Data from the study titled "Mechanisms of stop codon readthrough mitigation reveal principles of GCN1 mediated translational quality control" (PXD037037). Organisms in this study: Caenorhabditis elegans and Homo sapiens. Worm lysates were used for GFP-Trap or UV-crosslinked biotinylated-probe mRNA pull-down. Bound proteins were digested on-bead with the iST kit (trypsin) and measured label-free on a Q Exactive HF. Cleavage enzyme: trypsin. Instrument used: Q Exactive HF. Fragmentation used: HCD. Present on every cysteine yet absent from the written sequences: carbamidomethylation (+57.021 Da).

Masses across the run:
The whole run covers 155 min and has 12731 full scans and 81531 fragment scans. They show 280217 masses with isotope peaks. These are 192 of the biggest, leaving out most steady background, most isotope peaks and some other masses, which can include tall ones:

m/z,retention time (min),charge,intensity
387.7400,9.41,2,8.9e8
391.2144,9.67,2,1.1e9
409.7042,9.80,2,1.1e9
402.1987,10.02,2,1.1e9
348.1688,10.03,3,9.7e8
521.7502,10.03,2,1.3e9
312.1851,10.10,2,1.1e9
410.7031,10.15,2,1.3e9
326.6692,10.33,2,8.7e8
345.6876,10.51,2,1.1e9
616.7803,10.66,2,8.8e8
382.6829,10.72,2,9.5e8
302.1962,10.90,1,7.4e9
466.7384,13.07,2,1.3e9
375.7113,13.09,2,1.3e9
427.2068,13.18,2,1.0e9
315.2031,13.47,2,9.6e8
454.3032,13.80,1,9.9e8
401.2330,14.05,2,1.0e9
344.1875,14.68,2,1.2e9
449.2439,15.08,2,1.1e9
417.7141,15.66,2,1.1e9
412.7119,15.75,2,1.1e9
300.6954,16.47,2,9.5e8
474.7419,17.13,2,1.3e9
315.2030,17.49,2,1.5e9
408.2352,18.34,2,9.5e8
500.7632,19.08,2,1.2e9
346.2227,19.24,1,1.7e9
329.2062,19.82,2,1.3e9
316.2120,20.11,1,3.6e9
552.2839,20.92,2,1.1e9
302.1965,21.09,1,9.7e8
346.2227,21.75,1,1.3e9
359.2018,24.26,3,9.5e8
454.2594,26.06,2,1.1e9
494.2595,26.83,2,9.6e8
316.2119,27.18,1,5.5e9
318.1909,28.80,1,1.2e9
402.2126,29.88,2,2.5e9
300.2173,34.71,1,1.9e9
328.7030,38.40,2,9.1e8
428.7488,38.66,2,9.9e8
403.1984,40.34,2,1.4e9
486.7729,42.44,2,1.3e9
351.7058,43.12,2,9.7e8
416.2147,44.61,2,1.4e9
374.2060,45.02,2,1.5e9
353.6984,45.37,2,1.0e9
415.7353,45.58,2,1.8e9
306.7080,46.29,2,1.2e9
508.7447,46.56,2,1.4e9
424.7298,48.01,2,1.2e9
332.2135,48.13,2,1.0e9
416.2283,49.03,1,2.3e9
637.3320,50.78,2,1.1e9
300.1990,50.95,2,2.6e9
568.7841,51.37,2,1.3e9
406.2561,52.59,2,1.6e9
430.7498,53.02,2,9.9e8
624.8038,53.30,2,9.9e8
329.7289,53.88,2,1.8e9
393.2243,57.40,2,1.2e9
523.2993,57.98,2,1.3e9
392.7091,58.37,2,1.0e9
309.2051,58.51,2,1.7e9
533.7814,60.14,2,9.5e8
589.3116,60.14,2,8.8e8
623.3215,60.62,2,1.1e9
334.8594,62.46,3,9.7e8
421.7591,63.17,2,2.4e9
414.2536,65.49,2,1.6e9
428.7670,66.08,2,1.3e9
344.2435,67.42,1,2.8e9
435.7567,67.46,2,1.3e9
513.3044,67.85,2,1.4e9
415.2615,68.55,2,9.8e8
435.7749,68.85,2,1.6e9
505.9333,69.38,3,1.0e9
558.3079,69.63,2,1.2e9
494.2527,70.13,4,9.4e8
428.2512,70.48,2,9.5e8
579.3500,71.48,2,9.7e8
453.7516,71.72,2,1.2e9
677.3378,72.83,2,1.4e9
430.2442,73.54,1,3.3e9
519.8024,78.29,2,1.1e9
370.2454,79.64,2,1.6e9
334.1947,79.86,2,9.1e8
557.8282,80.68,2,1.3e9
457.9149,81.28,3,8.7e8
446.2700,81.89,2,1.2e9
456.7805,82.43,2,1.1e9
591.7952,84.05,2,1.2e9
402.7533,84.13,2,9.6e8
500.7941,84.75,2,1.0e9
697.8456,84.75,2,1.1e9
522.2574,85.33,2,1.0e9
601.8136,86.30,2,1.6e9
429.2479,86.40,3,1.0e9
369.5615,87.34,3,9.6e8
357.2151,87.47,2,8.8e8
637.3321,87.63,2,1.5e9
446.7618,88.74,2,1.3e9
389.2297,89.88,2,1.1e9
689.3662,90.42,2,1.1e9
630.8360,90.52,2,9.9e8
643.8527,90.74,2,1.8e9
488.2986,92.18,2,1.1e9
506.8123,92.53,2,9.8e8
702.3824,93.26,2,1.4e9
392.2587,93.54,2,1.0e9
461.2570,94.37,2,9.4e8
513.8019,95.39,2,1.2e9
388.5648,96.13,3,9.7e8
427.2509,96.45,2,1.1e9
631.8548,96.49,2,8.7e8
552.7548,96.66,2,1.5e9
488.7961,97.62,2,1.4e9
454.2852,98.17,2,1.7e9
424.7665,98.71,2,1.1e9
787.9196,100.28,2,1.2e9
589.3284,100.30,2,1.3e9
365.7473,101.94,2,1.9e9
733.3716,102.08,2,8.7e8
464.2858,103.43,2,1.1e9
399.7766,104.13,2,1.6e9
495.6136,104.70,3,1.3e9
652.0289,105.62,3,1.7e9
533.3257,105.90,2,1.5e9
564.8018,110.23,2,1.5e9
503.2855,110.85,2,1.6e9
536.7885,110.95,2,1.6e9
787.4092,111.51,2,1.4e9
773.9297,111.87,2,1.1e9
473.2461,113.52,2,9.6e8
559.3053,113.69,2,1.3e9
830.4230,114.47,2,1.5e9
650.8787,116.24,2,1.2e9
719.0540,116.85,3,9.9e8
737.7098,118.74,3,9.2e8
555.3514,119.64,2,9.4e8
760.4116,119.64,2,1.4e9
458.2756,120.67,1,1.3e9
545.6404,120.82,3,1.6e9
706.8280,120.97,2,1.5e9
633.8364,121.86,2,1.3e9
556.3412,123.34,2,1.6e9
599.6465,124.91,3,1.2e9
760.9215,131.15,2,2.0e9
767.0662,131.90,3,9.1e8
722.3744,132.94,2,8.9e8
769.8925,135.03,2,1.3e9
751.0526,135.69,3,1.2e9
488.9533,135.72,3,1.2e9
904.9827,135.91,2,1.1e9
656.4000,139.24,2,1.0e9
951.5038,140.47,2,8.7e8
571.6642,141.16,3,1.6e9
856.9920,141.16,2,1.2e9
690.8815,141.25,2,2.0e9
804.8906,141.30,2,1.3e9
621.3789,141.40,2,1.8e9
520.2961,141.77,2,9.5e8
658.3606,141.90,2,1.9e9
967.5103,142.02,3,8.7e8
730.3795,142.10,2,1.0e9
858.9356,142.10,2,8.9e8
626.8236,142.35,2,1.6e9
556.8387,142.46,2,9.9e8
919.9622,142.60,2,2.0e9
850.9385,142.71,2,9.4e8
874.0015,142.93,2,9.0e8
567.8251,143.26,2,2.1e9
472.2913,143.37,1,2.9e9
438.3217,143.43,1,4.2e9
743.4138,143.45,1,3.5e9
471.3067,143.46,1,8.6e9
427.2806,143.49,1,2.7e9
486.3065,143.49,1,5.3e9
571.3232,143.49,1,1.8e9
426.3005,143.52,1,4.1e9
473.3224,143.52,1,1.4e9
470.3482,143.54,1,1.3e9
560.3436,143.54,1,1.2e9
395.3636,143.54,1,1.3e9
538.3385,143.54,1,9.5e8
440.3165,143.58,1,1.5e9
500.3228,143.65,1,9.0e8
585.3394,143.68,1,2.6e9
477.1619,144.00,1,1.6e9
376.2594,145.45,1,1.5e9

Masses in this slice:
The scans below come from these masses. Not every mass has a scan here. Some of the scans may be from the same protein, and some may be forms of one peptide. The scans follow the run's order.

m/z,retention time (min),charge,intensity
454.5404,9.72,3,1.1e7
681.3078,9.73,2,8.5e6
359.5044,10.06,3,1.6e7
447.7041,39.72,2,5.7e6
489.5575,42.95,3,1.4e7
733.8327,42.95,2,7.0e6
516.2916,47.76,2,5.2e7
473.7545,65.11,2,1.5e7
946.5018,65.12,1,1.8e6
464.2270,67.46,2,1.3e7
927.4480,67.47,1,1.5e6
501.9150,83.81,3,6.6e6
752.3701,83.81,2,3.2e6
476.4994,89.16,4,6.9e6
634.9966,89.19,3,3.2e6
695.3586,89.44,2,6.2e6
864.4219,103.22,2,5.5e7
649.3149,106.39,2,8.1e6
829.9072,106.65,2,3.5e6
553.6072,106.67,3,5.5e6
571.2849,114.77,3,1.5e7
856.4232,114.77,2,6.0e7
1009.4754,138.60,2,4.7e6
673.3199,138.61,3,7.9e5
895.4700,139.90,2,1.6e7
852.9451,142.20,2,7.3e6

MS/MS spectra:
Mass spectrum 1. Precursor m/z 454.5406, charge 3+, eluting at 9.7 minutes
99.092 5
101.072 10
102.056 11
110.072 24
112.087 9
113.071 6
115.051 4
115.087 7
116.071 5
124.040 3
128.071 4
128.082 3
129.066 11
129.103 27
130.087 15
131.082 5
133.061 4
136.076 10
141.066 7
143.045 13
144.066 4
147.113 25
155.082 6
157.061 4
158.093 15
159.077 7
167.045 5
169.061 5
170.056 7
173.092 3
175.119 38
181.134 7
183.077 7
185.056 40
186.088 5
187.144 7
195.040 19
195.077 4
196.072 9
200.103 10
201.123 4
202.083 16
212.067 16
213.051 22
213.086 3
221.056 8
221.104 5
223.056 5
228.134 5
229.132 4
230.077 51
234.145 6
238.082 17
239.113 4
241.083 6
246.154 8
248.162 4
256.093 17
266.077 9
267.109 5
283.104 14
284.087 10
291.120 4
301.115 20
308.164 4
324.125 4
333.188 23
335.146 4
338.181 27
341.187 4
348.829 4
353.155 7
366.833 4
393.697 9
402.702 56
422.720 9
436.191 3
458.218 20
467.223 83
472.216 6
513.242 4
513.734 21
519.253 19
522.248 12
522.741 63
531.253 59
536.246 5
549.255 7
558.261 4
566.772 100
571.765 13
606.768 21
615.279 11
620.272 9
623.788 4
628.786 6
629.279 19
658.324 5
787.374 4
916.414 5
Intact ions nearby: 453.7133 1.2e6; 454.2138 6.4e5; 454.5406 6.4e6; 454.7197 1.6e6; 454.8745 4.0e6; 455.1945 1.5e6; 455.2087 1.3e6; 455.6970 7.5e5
Fragment assignments:
y1+	175.119
y2+	246.154
y3+	333.188
y5+	519.253
y6++	338.181
y7++	402.702
y8++	467.223
y9++	531.253
y10++	566.772
y11++	623.788
b2+	230.077
b3+	301.115
y1-NH3+	158.093
y2-NH3+	229.132
y6-NH3+	658.324
y7-NH3+	787.374
y7-H2O++	393.697
y8-NH3+	916.414
y8-H2O++	458.218
y9-H2O++	522.248
y9-NH3++	522.741
y10-NH3++	558.261
y11-NH3++	615.279
b2-H2O+	212.067
b2-NH3+	213.051
b3-H2O+	283.104
b3-NH3+	284.087
a2+	202.083
internal SA-CO	131.082
internal SA-H2O	141.066
internal SA	159.077
internal NA	186.088
internal AQ	200.103
internal EERG	472.216
immonium Q	101.072
immonium E	102.056
immonium R-NH3	112.087
Candidate peptides: {"DNAQEERGESAR": "99%"}

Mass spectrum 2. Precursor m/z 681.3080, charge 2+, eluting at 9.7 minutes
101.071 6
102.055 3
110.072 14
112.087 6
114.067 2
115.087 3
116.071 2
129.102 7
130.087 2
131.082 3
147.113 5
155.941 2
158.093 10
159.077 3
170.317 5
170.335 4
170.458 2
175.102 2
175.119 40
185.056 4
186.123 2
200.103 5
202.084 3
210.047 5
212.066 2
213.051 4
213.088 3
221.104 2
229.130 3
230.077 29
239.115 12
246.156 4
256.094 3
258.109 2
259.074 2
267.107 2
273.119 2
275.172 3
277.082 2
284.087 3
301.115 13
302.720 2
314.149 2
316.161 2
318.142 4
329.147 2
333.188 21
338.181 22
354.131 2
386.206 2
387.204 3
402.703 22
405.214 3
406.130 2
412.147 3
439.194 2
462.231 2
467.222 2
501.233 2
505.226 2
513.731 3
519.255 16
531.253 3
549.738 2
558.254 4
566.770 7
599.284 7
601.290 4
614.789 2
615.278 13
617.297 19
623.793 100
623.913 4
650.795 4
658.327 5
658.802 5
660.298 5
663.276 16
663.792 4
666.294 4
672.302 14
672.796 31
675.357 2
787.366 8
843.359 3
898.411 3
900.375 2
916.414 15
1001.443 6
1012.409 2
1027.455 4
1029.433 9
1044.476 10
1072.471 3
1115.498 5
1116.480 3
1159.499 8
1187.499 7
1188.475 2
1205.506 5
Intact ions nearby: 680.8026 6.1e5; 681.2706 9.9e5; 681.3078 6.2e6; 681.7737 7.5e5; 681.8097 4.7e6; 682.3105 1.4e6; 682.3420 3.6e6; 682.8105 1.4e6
The same neutral mass as scan 1, in a different charge state and at about the same time. Recurring here: scan 1's y3+, y5+, y6++, y7++, y8++, y9++, y10++ and y11++.
Fragment assignments:
y1+	175.119
y2+	246.156
y3+	333.188
y4+	462.231
y5+	519.255
y6+	675.357
y6++	338.181
y7++	402.703
y8++	467.222
y9++	531.253
y10++	566.770
y11++	623.793
b2+	230.077
b3+	301.115
b7+	843.359
b8+	900.375
b9+	1029.433
b11+	1187.499
y1-NH3+	158.093
y2-NH3+	229.130
y3-NH3+	316.161
y6-NH3+	658.327
y7-NH3+	787.366
y8-NH3+	916.414
y9-NH3+	1044.476
y10-NH3++	558.254
y11-H2O++	614.789
y11-NH3++	615.278
b2-H2O+	212.066
b2-NH3+	213.051
b3-NH3+	284.087
b4-NH3+	412.147
a2+	202.084
a3+	273.119
a11+	1159.499
parent-H2O++	672.302
parent-NH3++	672.796
internal SA-CO	131.082
internal SA	159.077
internal AQ	200.103
internal QE	258.109
internal NAQ	314.149
internal AQE	329.147
immonium Q	101.071
immonium E	102.055
immonium R-NH3	112.087
Candidate peptides: {"DNAQEERGESAR": "99%"}

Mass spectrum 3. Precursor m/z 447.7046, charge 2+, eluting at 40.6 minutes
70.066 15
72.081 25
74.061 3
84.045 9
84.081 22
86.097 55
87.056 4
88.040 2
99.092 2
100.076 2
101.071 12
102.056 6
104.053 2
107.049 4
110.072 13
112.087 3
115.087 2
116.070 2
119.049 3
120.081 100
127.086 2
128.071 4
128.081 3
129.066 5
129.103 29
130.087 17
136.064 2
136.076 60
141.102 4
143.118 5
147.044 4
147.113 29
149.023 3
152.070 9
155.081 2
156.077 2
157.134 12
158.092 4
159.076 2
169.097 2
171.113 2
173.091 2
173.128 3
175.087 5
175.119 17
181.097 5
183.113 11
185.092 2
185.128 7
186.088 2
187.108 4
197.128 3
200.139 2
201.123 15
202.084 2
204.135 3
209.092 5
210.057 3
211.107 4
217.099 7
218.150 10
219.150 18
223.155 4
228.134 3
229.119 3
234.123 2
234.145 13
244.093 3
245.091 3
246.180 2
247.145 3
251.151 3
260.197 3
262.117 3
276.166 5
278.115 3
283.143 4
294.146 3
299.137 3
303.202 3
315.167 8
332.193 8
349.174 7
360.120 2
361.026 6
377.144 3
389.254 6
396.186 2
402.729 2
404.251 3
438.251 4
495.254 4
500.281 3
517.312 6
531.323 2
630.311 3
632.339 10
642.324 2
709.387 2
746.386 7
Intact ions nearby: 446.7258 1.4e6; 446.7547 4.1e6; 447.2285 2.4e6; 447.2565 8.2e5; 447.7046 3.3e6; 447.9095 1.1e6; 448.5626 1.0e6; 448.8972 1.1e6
Fragment assignments: nothing assigned
Candidate peptides: unassigned

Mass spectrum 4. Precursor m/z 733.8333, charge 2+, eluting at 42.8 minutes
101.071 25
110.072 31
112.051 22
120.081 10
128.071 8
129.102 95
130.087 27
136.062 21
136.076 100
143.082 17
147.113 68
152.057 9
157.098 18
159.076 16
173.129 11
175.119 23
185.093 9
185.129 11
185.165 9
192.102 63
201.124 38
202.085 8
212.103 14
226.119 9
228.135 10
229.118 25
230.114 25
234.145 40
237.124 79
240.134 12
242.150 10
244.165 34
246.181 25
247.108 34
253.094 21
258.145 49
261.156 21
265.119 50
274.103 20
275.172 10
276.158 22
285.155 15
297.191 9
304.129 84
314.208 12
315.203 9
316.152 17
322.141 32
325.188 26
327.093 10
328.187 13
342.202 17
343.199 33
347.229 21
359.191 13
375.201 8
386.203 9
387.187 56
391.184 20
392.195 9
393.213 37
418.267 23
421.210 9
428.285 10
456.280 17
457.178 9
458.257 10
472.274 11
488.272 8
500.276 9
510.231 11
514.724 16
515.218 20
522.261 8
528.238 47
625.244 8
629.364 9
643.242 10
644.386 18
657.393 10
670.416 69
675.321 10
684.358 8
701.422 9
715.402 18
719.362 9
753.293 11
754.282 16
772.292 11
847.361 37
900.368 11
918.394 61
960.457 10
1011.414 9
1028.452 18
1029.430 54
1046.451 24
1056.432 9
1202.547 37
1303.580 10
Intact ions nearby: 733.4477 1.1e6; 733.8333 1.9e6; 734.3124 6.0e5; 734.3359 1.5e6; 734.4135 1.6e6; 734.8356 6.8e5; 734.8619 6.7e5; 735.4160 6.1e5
Fragment assignments:
y1+	147.113
y2+	276.158
y3+	391.184
y4+	528.238
y7+	847.361
y8+	918.394
y9+	1046.451
y11+	1202.547
y12+	1303.580
b2+	265.119
b3+	322.141
b4+	421.210
y1-H2O+	129.102
y1-NH3+	130.087
y2-H2O+	258.145
y4-H2O+	510.231
y9-H2O+	1028.452
y9-NH3+	1029.430
y9-H2O++	514.724
y9-NH3++	515.218
b2-H2O+	247.108
b3-H2O+	304.129
a2+	237.124
a4+	393.213
internal GV	157.098
internal TG	159.076
internal VQ	228.135
internal HD	253.094
internal GVQ	285.155
internal TGVQ	386.203
immonium Q	101.071
immonium H	110.072
immonium F	120.081
immonium Y	136.076
Candidate peptides: {"YTGVQADGFHDEK": "99%"}

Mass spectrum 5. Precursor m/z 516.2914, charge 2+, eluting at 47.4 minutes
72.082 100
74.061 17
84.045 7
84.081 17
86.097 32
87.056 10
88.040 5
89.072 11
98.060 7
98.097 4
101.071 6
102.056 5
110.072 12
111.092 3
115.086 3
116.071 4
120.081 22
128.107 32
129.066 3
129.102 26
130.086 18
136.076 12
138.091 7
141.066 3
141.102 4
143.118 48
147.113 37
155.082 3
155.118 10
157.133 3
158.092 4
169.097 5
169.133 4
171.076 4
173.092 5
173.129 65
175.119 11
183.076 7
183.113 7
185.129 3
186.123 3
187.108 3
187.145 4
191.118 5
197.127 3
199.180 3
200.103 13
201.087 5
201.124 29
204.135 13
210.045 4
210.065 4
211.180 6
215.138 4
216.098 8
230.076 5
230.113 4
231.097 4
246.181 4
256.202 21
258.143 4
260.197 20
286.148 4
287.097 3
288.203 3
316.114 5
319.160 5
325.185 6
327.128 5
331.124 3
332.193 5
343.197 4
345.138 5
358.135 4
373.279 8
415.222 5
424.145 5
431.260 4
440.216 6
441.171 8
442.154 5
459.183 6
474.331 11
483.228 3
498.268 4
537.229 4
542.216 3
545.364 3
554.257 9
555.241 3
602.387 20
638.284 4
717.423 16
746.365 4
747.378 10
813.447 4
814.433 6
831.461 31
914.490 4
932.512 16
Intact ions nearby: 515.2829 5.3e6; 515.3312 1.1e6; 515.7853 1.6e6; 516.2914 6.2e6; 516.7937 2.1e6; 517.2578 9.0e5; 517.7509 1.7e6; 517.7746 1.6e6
Fragment assignments:
y1+	147.113
y2+	260.197
y3+	373.279
y4+	474.331
y5+	545.364
y6+	602.387
y7+	717.423
y8+	831.461
y9+	932.512
b2+	201.124
y1-H2O+	129.102
y1-NH3+	130.086
y8-H2O+	813.447
y8-NH3+	814.433
y9-H2O+	914.490
b2-H2O+	183.113
a2+	173.129
internal GA-CO	101.071
internal GA	129.066
internal AT-H2O	155.082
internal AT	173.092
internal TI-CO	187.145
internal TI-H2O	197.127
internal TI	215.138
internal TN	216.098
internal ND	230.076
internal GAT	230.113
internal NDG	287.097
internal TND	331.124
internal GATI	343.197
internal NDGA	358.135
immonium V	72.082
immonium T	74.061
immonium K-NH3	84.081
immonium L/I	86.097
immonium N	87.056
immonium D	88.040
Candidate peptides: {"VTNDGATILK": "99%"}

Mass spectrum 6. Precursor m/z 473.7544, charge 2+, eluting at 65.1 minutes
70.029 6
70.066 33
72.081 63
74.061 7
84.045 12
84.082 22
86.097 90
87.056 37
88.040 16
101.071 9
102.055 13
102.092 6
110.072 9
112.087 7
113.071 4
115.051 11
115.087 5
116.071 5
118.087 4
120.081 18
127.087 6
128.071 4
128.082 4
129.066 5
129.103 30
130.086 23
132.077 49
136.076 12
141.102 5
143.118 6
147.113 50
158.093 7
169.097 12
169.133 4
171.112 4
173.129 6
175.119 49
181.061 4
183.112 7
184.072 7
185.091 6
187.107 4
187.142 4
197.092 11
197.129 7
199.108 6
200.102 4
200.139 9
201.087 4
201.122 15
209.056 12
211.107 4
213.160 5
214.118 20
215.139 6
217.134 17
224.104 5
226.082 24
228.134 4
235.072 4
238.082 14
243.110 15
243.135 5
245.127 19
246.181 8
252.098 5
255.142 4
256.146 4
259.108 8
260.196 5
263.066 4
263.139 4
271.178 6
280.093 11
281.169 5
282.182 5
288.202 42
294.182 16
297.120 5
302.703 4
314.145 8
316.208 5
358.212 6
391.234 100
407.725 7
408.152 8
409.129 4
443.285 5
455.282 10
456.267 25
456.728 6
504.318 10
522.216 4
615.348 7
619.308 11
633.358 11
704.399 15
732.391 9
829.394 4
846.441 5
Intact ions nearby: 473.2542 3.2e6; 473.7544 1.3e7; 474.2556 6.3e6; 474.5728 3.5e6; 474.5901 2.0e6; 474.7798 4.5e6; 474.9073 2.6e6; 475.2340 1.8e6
Fragment assignments:
y1+	147.113
y2+	294.182
y3+	391.234
y4+	504.318
y5+	633.358
y6+	704.399
b2+	243.110
b3+	314.145
y1-H2O+	129.103
y1-NH3+	130.086
y5-H2O+	615.348
y7-H2O++	407.725
b2-NH3+	226.082
b3-NH3+	297.120
a1+	87.056
internal IPF	358.212
immonium P	70.066
immonium E-H2O	84.045
immonium K-NH3	84.082
immonium L/I	86.097
immonium Q	101.071
immonium E	102.055
immonium F	120.081
Candidate peptides: {"NQAEIPFK": "99%"}

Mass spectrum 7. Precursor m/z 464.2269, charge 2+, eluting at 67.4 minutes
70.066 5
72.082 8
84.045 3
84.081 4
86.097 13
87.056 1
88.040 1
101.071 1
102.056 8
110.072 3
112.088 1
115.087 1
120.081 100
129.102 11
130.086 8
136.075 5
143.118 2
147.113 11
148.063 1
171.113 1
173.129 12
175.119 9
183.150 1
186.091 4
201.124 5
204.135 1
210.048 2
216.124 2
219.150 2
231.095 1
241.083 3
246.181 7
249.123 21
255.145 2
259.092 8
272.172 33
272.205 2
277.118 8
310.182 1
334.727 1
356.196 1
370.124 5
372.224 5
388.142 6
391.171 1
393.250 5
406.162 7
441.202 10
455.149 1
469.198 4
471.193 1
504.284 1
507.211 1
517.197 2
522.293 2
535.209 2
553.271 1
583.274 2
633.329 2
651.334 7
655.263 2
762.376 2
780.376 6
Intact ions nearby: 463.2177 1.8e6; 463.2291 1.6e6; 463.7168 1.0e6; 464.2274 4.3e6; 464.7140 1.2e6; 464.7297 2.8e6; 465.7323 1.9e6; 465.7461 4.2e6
Fragment assignments:
y1+	147.113
y2+	246.181
y3+	393.250
y4+	522.293
y5+	651.334
y6+	780.376
b2+	277.118
b3+	406.162
b4+	535.209
y1-H2O+	129.102
y1-NH3+	130.086
y4-H2O+	504.284
y5-H2O+	633.329
b4-H2O+	517.197
a2+	249.123
a4+	507.211
internal EE-H2O	241.083
internal EE	259.092
immonium V	72.082
immonium E-H2O	84.045
immonium K-NH3	84.081
immonium E	102.056
immonium F	120.081
Candidate peptides: {"FEEEFVK": "99%"}

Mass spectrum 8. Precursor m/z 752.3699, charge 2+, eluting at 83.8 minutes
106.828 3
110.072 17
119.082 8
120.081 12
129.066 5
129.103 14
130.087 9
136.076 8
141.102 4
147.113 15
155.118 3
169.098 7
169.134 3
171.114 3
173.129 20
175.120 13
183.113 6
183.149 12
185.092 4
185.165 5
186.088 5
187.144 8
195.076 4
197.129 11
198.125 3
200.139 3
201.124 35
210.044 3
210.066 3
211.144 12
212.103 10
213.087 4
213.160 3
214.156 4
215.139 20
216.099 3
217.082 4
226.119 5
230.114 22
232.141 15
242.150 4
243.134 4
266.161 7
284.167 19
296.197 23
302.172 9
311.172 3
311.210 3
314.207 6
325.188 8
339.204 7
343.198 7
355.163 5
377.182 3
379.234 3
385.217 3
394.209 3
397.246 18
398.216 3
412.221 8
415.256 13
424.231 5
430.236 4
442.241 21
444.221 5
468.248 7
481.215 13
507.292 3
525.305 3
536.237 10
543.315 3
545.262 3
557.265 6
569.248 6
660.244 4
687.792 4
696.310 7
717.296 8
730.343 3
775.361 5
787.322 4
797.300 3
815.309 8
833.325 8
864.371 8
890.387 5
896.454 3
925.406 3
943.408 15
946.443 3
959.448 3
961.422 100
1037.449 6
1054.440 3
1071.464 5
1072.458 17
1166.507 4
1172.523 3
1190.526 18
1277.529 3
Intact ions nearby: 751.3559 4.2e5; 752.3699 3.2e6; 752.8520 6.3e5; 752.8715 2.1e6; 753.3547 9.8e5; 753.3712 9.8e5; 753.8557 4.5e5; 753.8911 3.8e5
Fragment assignments:
y1+	147.113
y3+	385.217
y4+	442.241
y5+	557.265
y6+	717.296
y7+	864.371
y8+	961.422
y8++	481.215
y10+	1190.526
b2+	201.124
b3+	314.207
b4+	415.256
b5+	543.315
y1-H2O+	129.103
y1-NH3+	130.087
y2-H2O+	266.161
y4-H2O+	424.231
y8-H2O+	943.408
y9-H2O+	1071.464
y9-NH3+	1072.458
y9-H2O++	536.237
y10-H2O+	1172.523
b2-H2O+	183.113
b3-H2O+	296.197
b4-H2O+	397.246
b5-H2O+	525.305
a2+	173.129
internal IT-CO	187.144
internal IT-H2O	197.129
internal QP-CO	198.125
internal TQ-H2O	212.103
internal IT	215.139
internal QP	226.119
internal TQ	230.114
internal SIT	302.172
internal ITQ-H2O	325.188
internal ITQ	343.198
immonium H	110.072
immonium F	120.081
Candidate peptides: {"LSITQPFCDGTHK": "99%"}

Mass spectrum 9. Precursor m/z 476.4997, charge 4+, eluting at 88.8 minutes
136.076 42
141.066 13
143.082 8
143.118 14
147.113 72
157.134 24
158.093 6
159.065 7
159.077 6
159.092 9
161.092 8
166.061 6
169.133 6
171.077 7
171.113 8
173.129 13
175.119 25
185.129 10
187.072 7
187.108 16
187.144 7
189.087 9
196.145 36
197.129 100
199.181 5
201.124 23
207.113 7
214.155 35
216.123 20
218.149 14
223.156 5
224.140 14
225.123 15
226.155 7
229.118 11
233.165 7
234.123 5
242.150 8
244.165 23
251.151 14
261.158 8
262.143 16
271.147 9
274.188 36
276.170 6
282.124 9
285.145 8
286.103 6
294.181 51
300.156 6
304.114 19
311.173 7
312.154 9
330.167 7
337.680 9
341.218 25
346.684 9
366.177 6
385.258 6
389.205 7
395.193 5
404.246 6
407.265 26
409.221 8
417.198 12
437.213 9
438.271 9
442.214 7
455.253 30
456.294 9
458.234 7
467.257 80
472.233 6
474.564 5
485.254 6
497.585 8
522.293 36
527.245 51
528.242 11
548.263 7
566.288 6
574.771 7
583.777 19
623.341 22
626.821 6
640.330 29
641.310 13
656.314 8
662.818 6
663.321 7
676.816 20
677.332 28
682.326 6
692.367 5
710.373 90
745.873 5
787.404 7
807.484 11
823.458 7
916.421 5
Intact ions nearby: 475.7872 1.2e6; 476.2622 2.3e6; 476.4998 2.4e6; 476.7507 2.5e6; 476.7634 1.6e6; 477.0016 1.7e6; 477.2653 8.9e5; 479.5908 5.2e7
Fragment assignments:
y1+	147.113
y2+	244.165
y3+	341.218
y3++	171.113
y4+	438.271
y7++	455.253
y10++	626.821
y12++	745.873
y12+++	497.585
b2+	185.129
b3+	300.156
y2-H2O+	226.155
a2+	157.134
immonium W	159.092
Candidate peptides: {"LADLHTVEDERWPPPK": "99%"}

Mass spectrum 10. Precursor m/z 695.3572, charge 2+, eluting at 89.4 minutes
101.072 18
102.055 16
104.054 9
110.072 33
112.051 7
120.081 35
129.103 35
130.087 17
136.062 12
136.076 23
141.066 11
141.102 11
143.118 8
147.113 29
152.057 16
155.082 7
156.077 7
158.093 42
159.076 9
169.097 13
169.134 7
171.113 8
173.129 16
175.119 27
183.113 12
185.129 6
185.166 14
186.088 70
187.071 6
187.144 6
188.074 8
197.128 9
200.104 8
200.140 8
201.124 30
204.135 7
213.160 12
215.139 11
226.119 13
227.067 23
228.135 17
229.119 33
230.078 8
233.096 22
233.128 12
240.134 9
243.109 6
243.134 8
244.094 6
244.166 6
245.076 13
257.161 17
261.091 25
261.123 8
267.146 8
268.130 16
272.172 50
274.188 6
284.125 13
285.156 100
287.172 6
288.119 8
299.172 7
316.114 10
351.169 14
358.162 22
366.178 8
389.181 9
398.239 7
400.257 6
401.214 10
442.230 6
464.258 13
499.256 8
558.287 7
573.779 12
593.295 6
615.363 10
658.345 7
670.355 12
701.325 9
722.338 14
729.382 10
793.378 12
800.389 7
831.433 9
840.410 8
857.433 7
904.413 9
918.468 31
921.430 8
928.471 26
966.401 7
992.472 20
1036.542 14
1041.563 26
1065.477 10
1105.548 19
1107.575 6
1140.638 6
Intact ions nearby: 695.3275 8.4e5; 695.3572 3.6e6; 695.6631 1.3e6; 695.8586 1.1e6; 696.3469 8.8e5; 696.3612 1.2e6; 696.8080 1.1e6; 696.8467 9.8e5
Fragment assignments:
y1+	147.113
y3+	351.169
y4+	464.258
y5+	593.295
y6+	722.338
y7+	793.378
y8+	921.430
y9+	992.472
y10+	1105.548
b2+	186.088
b3+	285.156
b4+	398.239
y1-H2O+	129.103
y1-NH3+	130.087
y3-CH4SO+	287.172
y4-CH4SO+	400.257
y6-CH4SO+	658.345
y7-CH4SO+	729.382
y8-CH4SO+	857.433
y8-NH3+	904.413
y9-CH4SO+	928.471
y10-CH4SO+	1041.563
b3-H2O+	267.146
b3-NH3+	268.130
a2+	158.093
a3+	257.161
immonium Q	101.072
immonium E	102.055
immonium M	104.054
Candidate peptides: {"NAVLAQAEELGM[Oxidation]K": "99%"}

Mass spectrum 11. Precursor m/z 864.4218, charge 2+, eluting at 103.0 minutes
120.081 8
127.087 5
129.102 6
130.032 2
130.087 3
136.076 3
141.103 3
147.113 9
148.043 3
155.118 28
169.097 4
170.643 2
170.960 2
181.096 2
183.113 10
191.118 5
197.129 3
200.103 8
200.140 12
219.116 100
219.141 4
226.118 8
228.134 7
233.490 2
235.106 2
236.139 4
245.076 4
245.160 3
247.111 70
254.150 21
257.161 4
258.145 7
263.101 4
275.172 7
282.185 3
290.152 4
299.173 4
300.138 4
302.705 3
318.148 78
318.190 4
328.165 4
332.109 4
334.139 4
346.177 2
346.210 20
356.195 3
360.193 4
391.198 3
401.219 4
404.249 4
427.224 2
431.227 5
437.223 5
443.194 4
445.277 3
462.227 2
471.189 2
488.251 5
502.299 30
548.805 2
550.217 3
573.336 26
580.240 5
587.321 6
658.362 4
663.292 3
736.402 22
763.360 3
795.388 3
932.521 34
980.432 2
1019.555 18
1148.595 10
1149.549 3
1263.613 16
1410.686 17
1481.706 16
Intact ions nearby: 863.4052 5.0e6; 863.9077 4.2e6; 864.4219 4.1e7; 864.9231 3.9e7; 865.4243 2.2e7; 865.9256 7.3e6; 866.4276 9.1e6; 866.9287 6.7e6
Fragment assignments:
y1+	147.113
y2+	275.172
y3+	346.210
y4+	445.277
y5+	502.299
y6+	573.336
y7+	736.402
y9+	932.521
y10+	1019.555
y11+	1148.595
y12+	1263.613
y13+	1410.686
b2+	247.111
b3+	318.148
b5+	580.240
y1-H2O+	129.102
y1-NH3+	130.087
y2-H2O+	257.161
y2-NH3+	258.145
b2-CH4SO+	183.113
b3-CH4SO+	254.150
b3-H2O+	300.138
b4-CH4SO+	401.219
a2+	219.116
a3+	290.152
internal PV	197.129
internal AQ	200.103
internal AGV	228.134
internal YA	235.106
internal DE	245.076
internal FD	263.101
internal VAQ	299.173
internal DES	332.109
internal AFD	334.139
internal GVAQ	356.195
internal PVY	360.193
internal VYAG	391.198
internal PVYA	431.227
internal PVYAG	488.251
internal PVYAGV	587.321
immonium F	120.081
immonium Y	136.076
Candidate peptides: {"M[Oxidation]VAFDESPVYAGVAQK": "99%"}

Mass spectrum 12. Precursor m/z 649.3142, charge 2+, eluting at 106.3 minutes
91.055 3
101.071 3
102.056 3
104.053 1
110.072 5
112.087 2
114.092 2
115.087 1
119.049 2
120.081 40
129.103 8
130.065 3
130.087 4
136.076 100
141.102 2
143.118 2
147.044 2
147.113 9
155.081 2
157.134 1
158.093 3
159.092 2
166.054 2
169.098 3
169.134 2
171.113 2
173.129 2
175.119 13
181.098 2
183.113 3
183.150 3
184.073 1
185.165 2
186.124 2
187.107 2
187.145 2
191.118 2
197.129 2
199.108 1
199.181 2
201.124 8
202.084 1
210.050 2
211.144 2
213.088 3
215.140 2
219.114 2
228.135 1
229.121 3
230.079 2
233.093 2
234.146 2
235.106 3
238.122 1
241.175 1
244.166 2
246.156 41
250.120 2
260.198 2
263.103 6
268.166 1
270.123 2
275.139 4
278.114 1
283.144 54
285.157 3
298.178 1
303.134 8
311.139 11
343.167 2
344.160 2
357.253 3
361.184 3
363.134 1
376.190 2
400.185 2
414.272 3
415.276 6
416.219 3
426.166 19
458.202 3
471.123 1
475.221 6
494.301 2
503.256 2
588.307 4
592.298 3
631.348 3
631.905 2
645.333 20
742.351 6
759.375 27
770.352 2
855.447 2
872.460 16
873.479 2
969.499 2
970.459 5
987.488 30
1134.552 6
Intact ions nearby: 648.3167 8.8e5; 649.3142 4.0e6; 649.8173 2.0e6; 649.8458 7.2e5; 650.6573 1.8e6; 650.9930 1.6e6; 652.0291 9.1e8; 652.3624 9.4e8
Fragment assignments:
y1+	175.119
y2+	246.156
y3+	361.184
y5+	588.307
y6+	645.333
y7+	759.375
y8+	872.460
y9+	987.488
y10+	1134.552
b2+	311.139
b3+	426.166
y1-NH3+	158.093
y3-NH3+	344.160
y4-NH3+	458.202
y7-NH3+	742.351
y9-NH3+	970.459
a2+	283.144
internal GL-CO	143.118
internal GL	171.113
internal DL-CO	201.124
internal ND-CO	202.084
internal LN	228.135
internal DL	229.121
internal ND	230.079
internal FD-CO	235.106
internal FD	263.103
internal LNG	285.157
internal FDL	376.190
internal DLNG	400.185
immonium R-NH3	112.087
immonium F	120.081
immonium Y	136.076
Candidate peptides: {"YFDLNGLNDAR": "99%"}

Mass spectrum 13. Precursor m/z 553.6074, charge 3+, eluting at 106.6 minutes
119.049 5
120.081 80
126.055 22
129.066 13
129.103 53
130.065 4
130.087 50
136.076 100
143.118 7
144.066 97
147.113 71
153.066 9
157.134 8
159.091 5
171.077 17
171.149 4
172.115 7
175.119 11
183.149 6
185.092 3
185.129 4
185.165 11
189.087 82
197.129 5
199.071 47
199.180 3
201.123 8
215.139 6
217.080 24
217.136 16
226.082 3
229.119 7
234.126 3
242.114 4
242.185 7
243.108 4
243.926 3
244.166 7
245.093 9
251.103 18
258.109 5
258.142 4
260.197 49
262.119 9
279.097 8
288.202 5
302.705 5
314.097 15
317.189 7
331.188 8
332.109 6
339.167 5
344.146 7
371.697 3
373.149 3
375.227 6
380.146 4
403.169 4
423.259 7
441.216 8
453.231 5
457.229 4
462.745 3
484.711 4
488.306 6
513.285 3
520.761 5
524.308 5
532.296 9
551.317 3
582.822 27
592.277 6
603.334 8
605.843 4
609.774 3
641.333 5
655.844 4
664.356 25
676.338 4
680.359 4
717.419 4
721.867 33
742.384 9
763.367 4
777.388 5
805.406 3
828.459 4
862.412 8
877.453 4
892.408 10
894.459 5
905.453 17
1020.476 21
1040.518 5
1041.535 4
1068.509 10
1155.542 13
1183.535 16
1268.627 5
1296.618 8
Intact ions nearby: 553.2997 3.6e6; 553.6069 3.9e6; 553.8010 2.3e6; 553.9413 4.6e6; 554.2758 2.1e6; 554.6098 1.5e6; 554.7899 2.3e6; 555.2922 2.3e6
Fragment assignments:
y1+	147.113
y2+	260.197
y3+	423.259
y4+	551.317
y5+	680.359
y8++	532.296
y9++	582.822
y10++	664.356
y11++	721.867
b2+	217.080
b3+	332.109
y1-H2O+	129.103
y1-NH3+	130.087
y2-H2O+	242.185
y10-NH3++	655.844
b2-H2O+	199.071
b3-H2O+	314.097
b10-H2O++	609.774
a2+	189.087
internal VE-CO	201.123
internal VE	229.119
internal DY-CO	251.103
internal EQ	258.109
internal DY	279.097
internal TDY	380.146
immonium Y	136.076
Candidate peptides: {"DTDYTQRVEQYLK": "99%"}

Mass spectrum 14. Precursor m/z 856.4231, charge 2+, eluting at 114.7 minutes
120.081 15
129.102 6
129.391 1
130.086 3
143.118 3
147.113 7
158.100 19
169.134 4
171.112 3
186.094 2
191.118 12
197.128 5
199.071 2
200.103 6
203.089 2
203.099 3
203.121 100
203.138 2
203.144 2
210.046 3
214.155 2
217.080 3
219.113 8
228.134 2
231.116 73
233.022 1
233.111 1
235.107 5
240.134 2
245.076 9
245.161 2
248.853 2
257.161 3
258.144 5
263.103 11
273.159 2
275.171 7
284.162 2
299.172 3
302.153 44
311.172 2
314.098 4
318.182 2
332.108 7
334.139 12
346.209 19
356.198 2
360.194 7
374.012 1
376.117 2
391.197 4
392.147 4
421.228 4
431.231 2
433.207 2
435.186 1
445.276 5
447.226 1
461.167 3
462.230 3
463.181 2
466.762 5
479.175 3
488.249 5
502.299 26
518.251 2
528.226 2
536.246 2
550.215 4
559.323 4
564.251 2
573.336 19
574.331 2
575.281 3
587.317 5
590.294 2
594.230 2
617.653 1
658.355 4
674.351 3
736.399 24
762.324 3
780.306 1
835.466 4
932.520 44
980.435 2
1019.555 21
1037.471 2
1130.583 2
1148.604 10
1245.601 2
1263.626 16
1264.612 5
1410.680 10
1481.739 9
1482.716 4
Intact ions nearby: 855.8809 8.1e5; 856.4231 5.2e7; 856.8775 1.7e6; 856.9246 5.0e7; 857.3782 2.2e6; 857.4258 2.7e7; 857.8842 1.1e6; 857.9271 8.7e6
Compared with scan 11, this peptide measures about 16.00 Da lighter. The peaks in common include scan 11's y5+, y6+, y7+, y9+, y10+, y11+, y12+ and y13+. Shifted by that mass: that scan's b2+ to 231.116, b3+ to 302.153, b5+ to 564.251.
Fragment assignments:
y1+	147.113
y2+	275.171
y3+	346.209
y4+	445.276
y5+	502.299
y6+	573.336
y7+	736.399
y8+	835.466
y9+	932.520
y9++	466.762
y10+	1019.555
y11+	1148.604
y12+	1263.626
y13+	1410.680
y14+	1481.739
b2+	231.116
b3+	302.153
b5+	564.251
y1-H2O+	129.102
y1-NH3+	130.086
y2-H2O+	257.161
y2-NH3+	258.144
y11-H2O+	1130.583
y12-H2O+	1245.601
a2+	203.121
internal VA-CO	143.118
internal PV-CO	169.134
internal VA	171.112
internal AF-CO	191.118
internal PV	197.128
internal ES-H2O	199.071
internal AQ	200.103
internal ES	217.080
internal AF	219.113
internal AGV	228.134
internal YA	235.107
internal DE	245.076
internal FD	263.103
internal SPV	284.162
internal VAQ	299.172
internal DES-H2O	314.098
internal VAF	318.182
internal DES	332.108
internal AFD	334.139
internal PVY	360.194
internal VYAG	391.197
internal FDE	392.147
internal PVYA	431.231
internal VAFD	433.207
internal SPVY	447.226
internal AFDE	463.181
internal FDES	479.175
internal PVYAG	488.249
internal PVYAGV	587.317
immonium F	120.081
Candidate peptides: {"MVAFDESPVYAGVAQK": "99%"}

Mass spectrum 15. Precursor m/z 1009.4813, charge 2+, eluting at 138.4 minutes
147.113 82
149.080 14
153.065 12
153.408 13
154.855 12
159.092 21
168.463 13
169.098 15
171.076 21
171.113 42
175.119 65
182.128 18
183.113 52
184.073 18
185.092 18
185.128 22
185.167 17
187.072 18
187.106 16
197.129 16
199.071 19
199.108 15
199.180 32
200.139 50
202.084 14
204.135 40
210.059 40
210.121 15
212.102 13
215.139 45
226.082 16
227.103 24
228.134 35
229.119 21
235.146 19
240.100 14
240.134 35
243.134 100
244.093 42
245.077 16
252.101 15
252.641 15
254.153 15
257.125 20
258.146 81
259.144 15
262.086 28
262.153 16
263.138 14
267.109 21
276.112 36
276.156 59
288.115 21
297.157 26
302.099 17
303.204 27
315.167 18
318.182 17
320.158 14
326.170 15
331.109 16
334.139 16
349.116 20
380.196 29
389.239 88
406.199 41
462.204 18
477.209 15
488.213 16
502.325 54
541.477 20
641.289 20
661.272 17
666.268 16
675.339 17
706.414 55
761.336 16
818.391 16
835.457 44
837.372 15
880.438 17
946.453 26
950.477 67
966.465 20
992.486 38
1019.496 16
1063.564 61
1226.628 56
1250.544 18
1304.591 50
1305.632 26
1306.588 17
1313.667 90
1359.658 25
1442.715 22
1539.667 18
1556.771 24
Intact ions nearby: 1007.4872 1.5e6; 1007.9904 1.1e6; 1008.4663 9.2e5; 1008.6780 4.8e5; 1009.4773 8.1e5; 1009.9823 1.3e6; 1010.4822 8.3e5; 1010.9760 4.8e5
Fragment assignments:
y1+	147.113
y2+	276.156
y3+	389.239
y4+	502.325
y6+	706.414
y7+	835.457
y8+	950.477
y9+	1063.564
y10+	1226.628
y11+	1313.667
y12+	1442.715
y13+	1556.771
b2+	171.113
b3+	228.134
b4+	315.167
b5+	462.204
y2-H2O+	258.146
b3-H2O+	210.121
b4-H2O+	297.157
b7-CH4SO+	641.289
a3+	200.139
internal GGS-H2O	184.073
internal GGS	202.084
internal DEG	302.099
internal GFL	318.182
internal SM[Oxidation]N-H2O	331.109
internal EGF	334.139
internal SM[Oxidation]N	349.116
Candidate peptides: {"LGGSM[Oxidation]NESYLDEGFLLEK": "99%"}

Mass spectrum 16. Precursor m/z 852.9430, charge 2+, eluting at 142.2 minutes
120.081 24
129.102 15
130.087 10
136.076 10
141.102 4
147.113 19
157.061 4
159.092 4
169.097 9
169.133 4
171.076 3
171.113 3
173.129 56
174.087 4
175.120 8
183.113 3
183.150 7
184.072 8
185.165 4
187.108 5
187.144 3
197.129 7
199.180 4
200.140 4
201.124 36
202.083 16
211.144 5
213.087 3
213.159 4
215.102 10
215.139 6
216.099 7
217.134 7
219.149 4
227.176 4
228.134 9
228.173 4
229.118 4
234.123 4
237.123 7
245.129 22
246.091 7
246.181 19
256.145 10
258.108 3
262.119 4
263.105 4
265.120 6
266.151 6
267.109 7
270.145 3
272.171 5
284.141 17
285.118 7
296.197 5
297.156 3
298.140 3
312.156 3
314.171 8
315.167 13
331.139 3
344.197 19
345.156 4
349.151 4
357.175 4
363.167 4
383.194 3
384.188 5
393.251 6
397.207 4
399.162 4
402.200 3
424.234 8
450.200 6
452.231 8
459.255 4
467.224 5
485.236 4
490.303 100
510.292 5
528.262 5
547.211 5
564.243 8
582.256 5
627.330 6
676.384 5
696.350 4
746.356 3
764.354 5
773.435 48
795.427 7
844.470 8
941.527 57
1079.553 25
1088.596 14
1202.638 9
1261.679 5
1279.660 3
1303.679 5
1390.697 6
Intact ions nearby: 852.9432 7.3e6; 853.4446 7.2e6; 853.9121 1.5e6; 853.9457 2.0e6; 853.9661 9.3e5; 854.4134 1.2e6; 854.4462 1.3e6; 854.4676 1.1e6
Fragment assignments:
y1+	147.113
y2+	246.181
y3+	393.251
y4+	490.303
y5+	676.384
y6+	773.435
y7+	844.470
y8+	941.527
y9+	1088.596
y10+	1202.638
y11+	1303.679
b2+	201.124
b3+	315.167
b4+	402.200
b7+	764.354
y1-H2O+	129.102
y1-NH3+	130.087
y2-H2O+	228.173
b2-H2O+	183.113
b3-H2O+	297.156
b3-NH3+	298.140
b4-H2O+	384.188
b5-H2O+	485.236
a2+	173.129
internal PA-CO	141.102
internal PA	169.097
internal NS-CO	174.087
internal NS-H2O	184.072
internal LN-CO	200.140
internal NS	202.083
internal TN	216.099
internal FP-CO	217.134
internal LN	228.134
internal NF-CO	234.123
internal FP	245.129
internal PW-CO	256.145
internal NF	262.119
internal PAP	266.151
internal PW	284.141
internal PFV	344.197
internal TNF-H2O	345.156
internal TNF	363.167
internal STNF	450.200
internal PAPW	452.231
internal PWPF	528.262
internal PWPFV	627.330
internal PAPWPF	696.350
immonium F	120.081
immonium W	159.092
Candidate peptides: {"SLNSTNFPAPWPFVK": "99%"}

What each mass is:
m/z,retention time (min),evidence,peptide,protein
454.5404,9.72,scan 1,DNAQEERGESAR,cct-2
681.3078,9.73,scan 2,DNAQEERGESAR,cct-2
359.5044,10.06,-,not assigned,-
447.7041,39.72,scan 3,not assigned,-
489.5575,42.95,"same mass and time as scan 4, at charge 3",YTGVQADGFHDEK,mrpl-41
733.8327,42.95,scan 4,YTGVQADGFHDEK,mrpl-41
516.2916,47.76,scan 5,VTNDGATILK,cct-2 (or a close relative)
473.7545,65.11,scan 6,NQAEIPFK,aco-1
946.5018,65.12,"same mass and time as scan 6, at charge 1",NQAEIPFK,aco-1
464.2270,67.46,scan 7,FEEEFVK,aco-1
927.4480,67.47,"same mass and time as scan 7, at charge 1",FEEEFVK,aco-1
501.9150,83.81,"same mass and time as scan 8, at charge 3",LSITQPFCDGTHK,cisd-3.2
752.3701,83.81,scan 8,LSITQPFCDGTHK,cisd-3.2
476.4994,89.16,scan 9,LADLHTVEDERWPPPK,mrpl-41
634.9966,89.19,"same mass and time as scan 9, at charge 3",LADLHTVEDERWPPPK,mrpl-41
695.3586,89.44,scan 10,NAVLAQAEELGM[Oxidation]K,DUF1014-domain-containing protein (Q95Y11)
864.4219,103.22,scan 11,M[Oxidation]VAFDESPVYAGVAQK,cisd-3.2
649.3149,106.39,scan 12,YFDLNGLNDAR,aco-1
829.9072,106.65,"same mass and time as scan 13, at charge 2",DTDYTQRVEQYLK,aco-1
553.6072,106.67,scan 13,DTDYTQRVEQYLK,aco-1
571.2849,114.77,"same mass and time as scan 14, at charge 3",MVAFDESPVYAGVAQK,cisd-3.2
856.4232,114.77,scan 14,MVAFDESPVYAGVAQK,cisd-3.2
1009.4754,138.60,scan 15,LGGSM[Oxidation]NESYLDEGFLLEK,cct-2
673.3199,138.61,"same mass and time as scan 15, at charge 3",LGGSM[Oxidation]NESYLDEGFLLEK,cct-2
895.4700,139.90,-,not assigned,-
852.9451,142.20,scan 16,SLNSTNFPAPWPFVK,mrpl-41

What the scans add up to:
- Scans 1, 2, 5 and 15: 3 peptides of T-complex protein 1 subunit beta (cct-2, P47207). These scans cover residues 9-20, 60-69 and 199-216 of its 529 residues. 1 of the peptides could also come from a close relative.
- Scans 4, 9 and 16: 3 peptides of Large ribosomal subunit protein mL41 (mrpl-41, P90993). These scans cover residues 13-27, 71-83 and 138-153 of its 180 residues.
- Scans 6, 7, 12 and 13: 4 peptides of Cytoplasmic aconitate hydratase (aco-1, Q23500). These scans cover residues 19-29, 70-77, 325-337 and 597-603 of its 887 residues.
- Scans 8, 11 and 14: 2 peptides of Iron-binding zinc finger CDGSH type domain-containing protein (cisd-3.2, Q9BKQ9). These scans cover residues 65-77 and 130-145 of its 156 residues.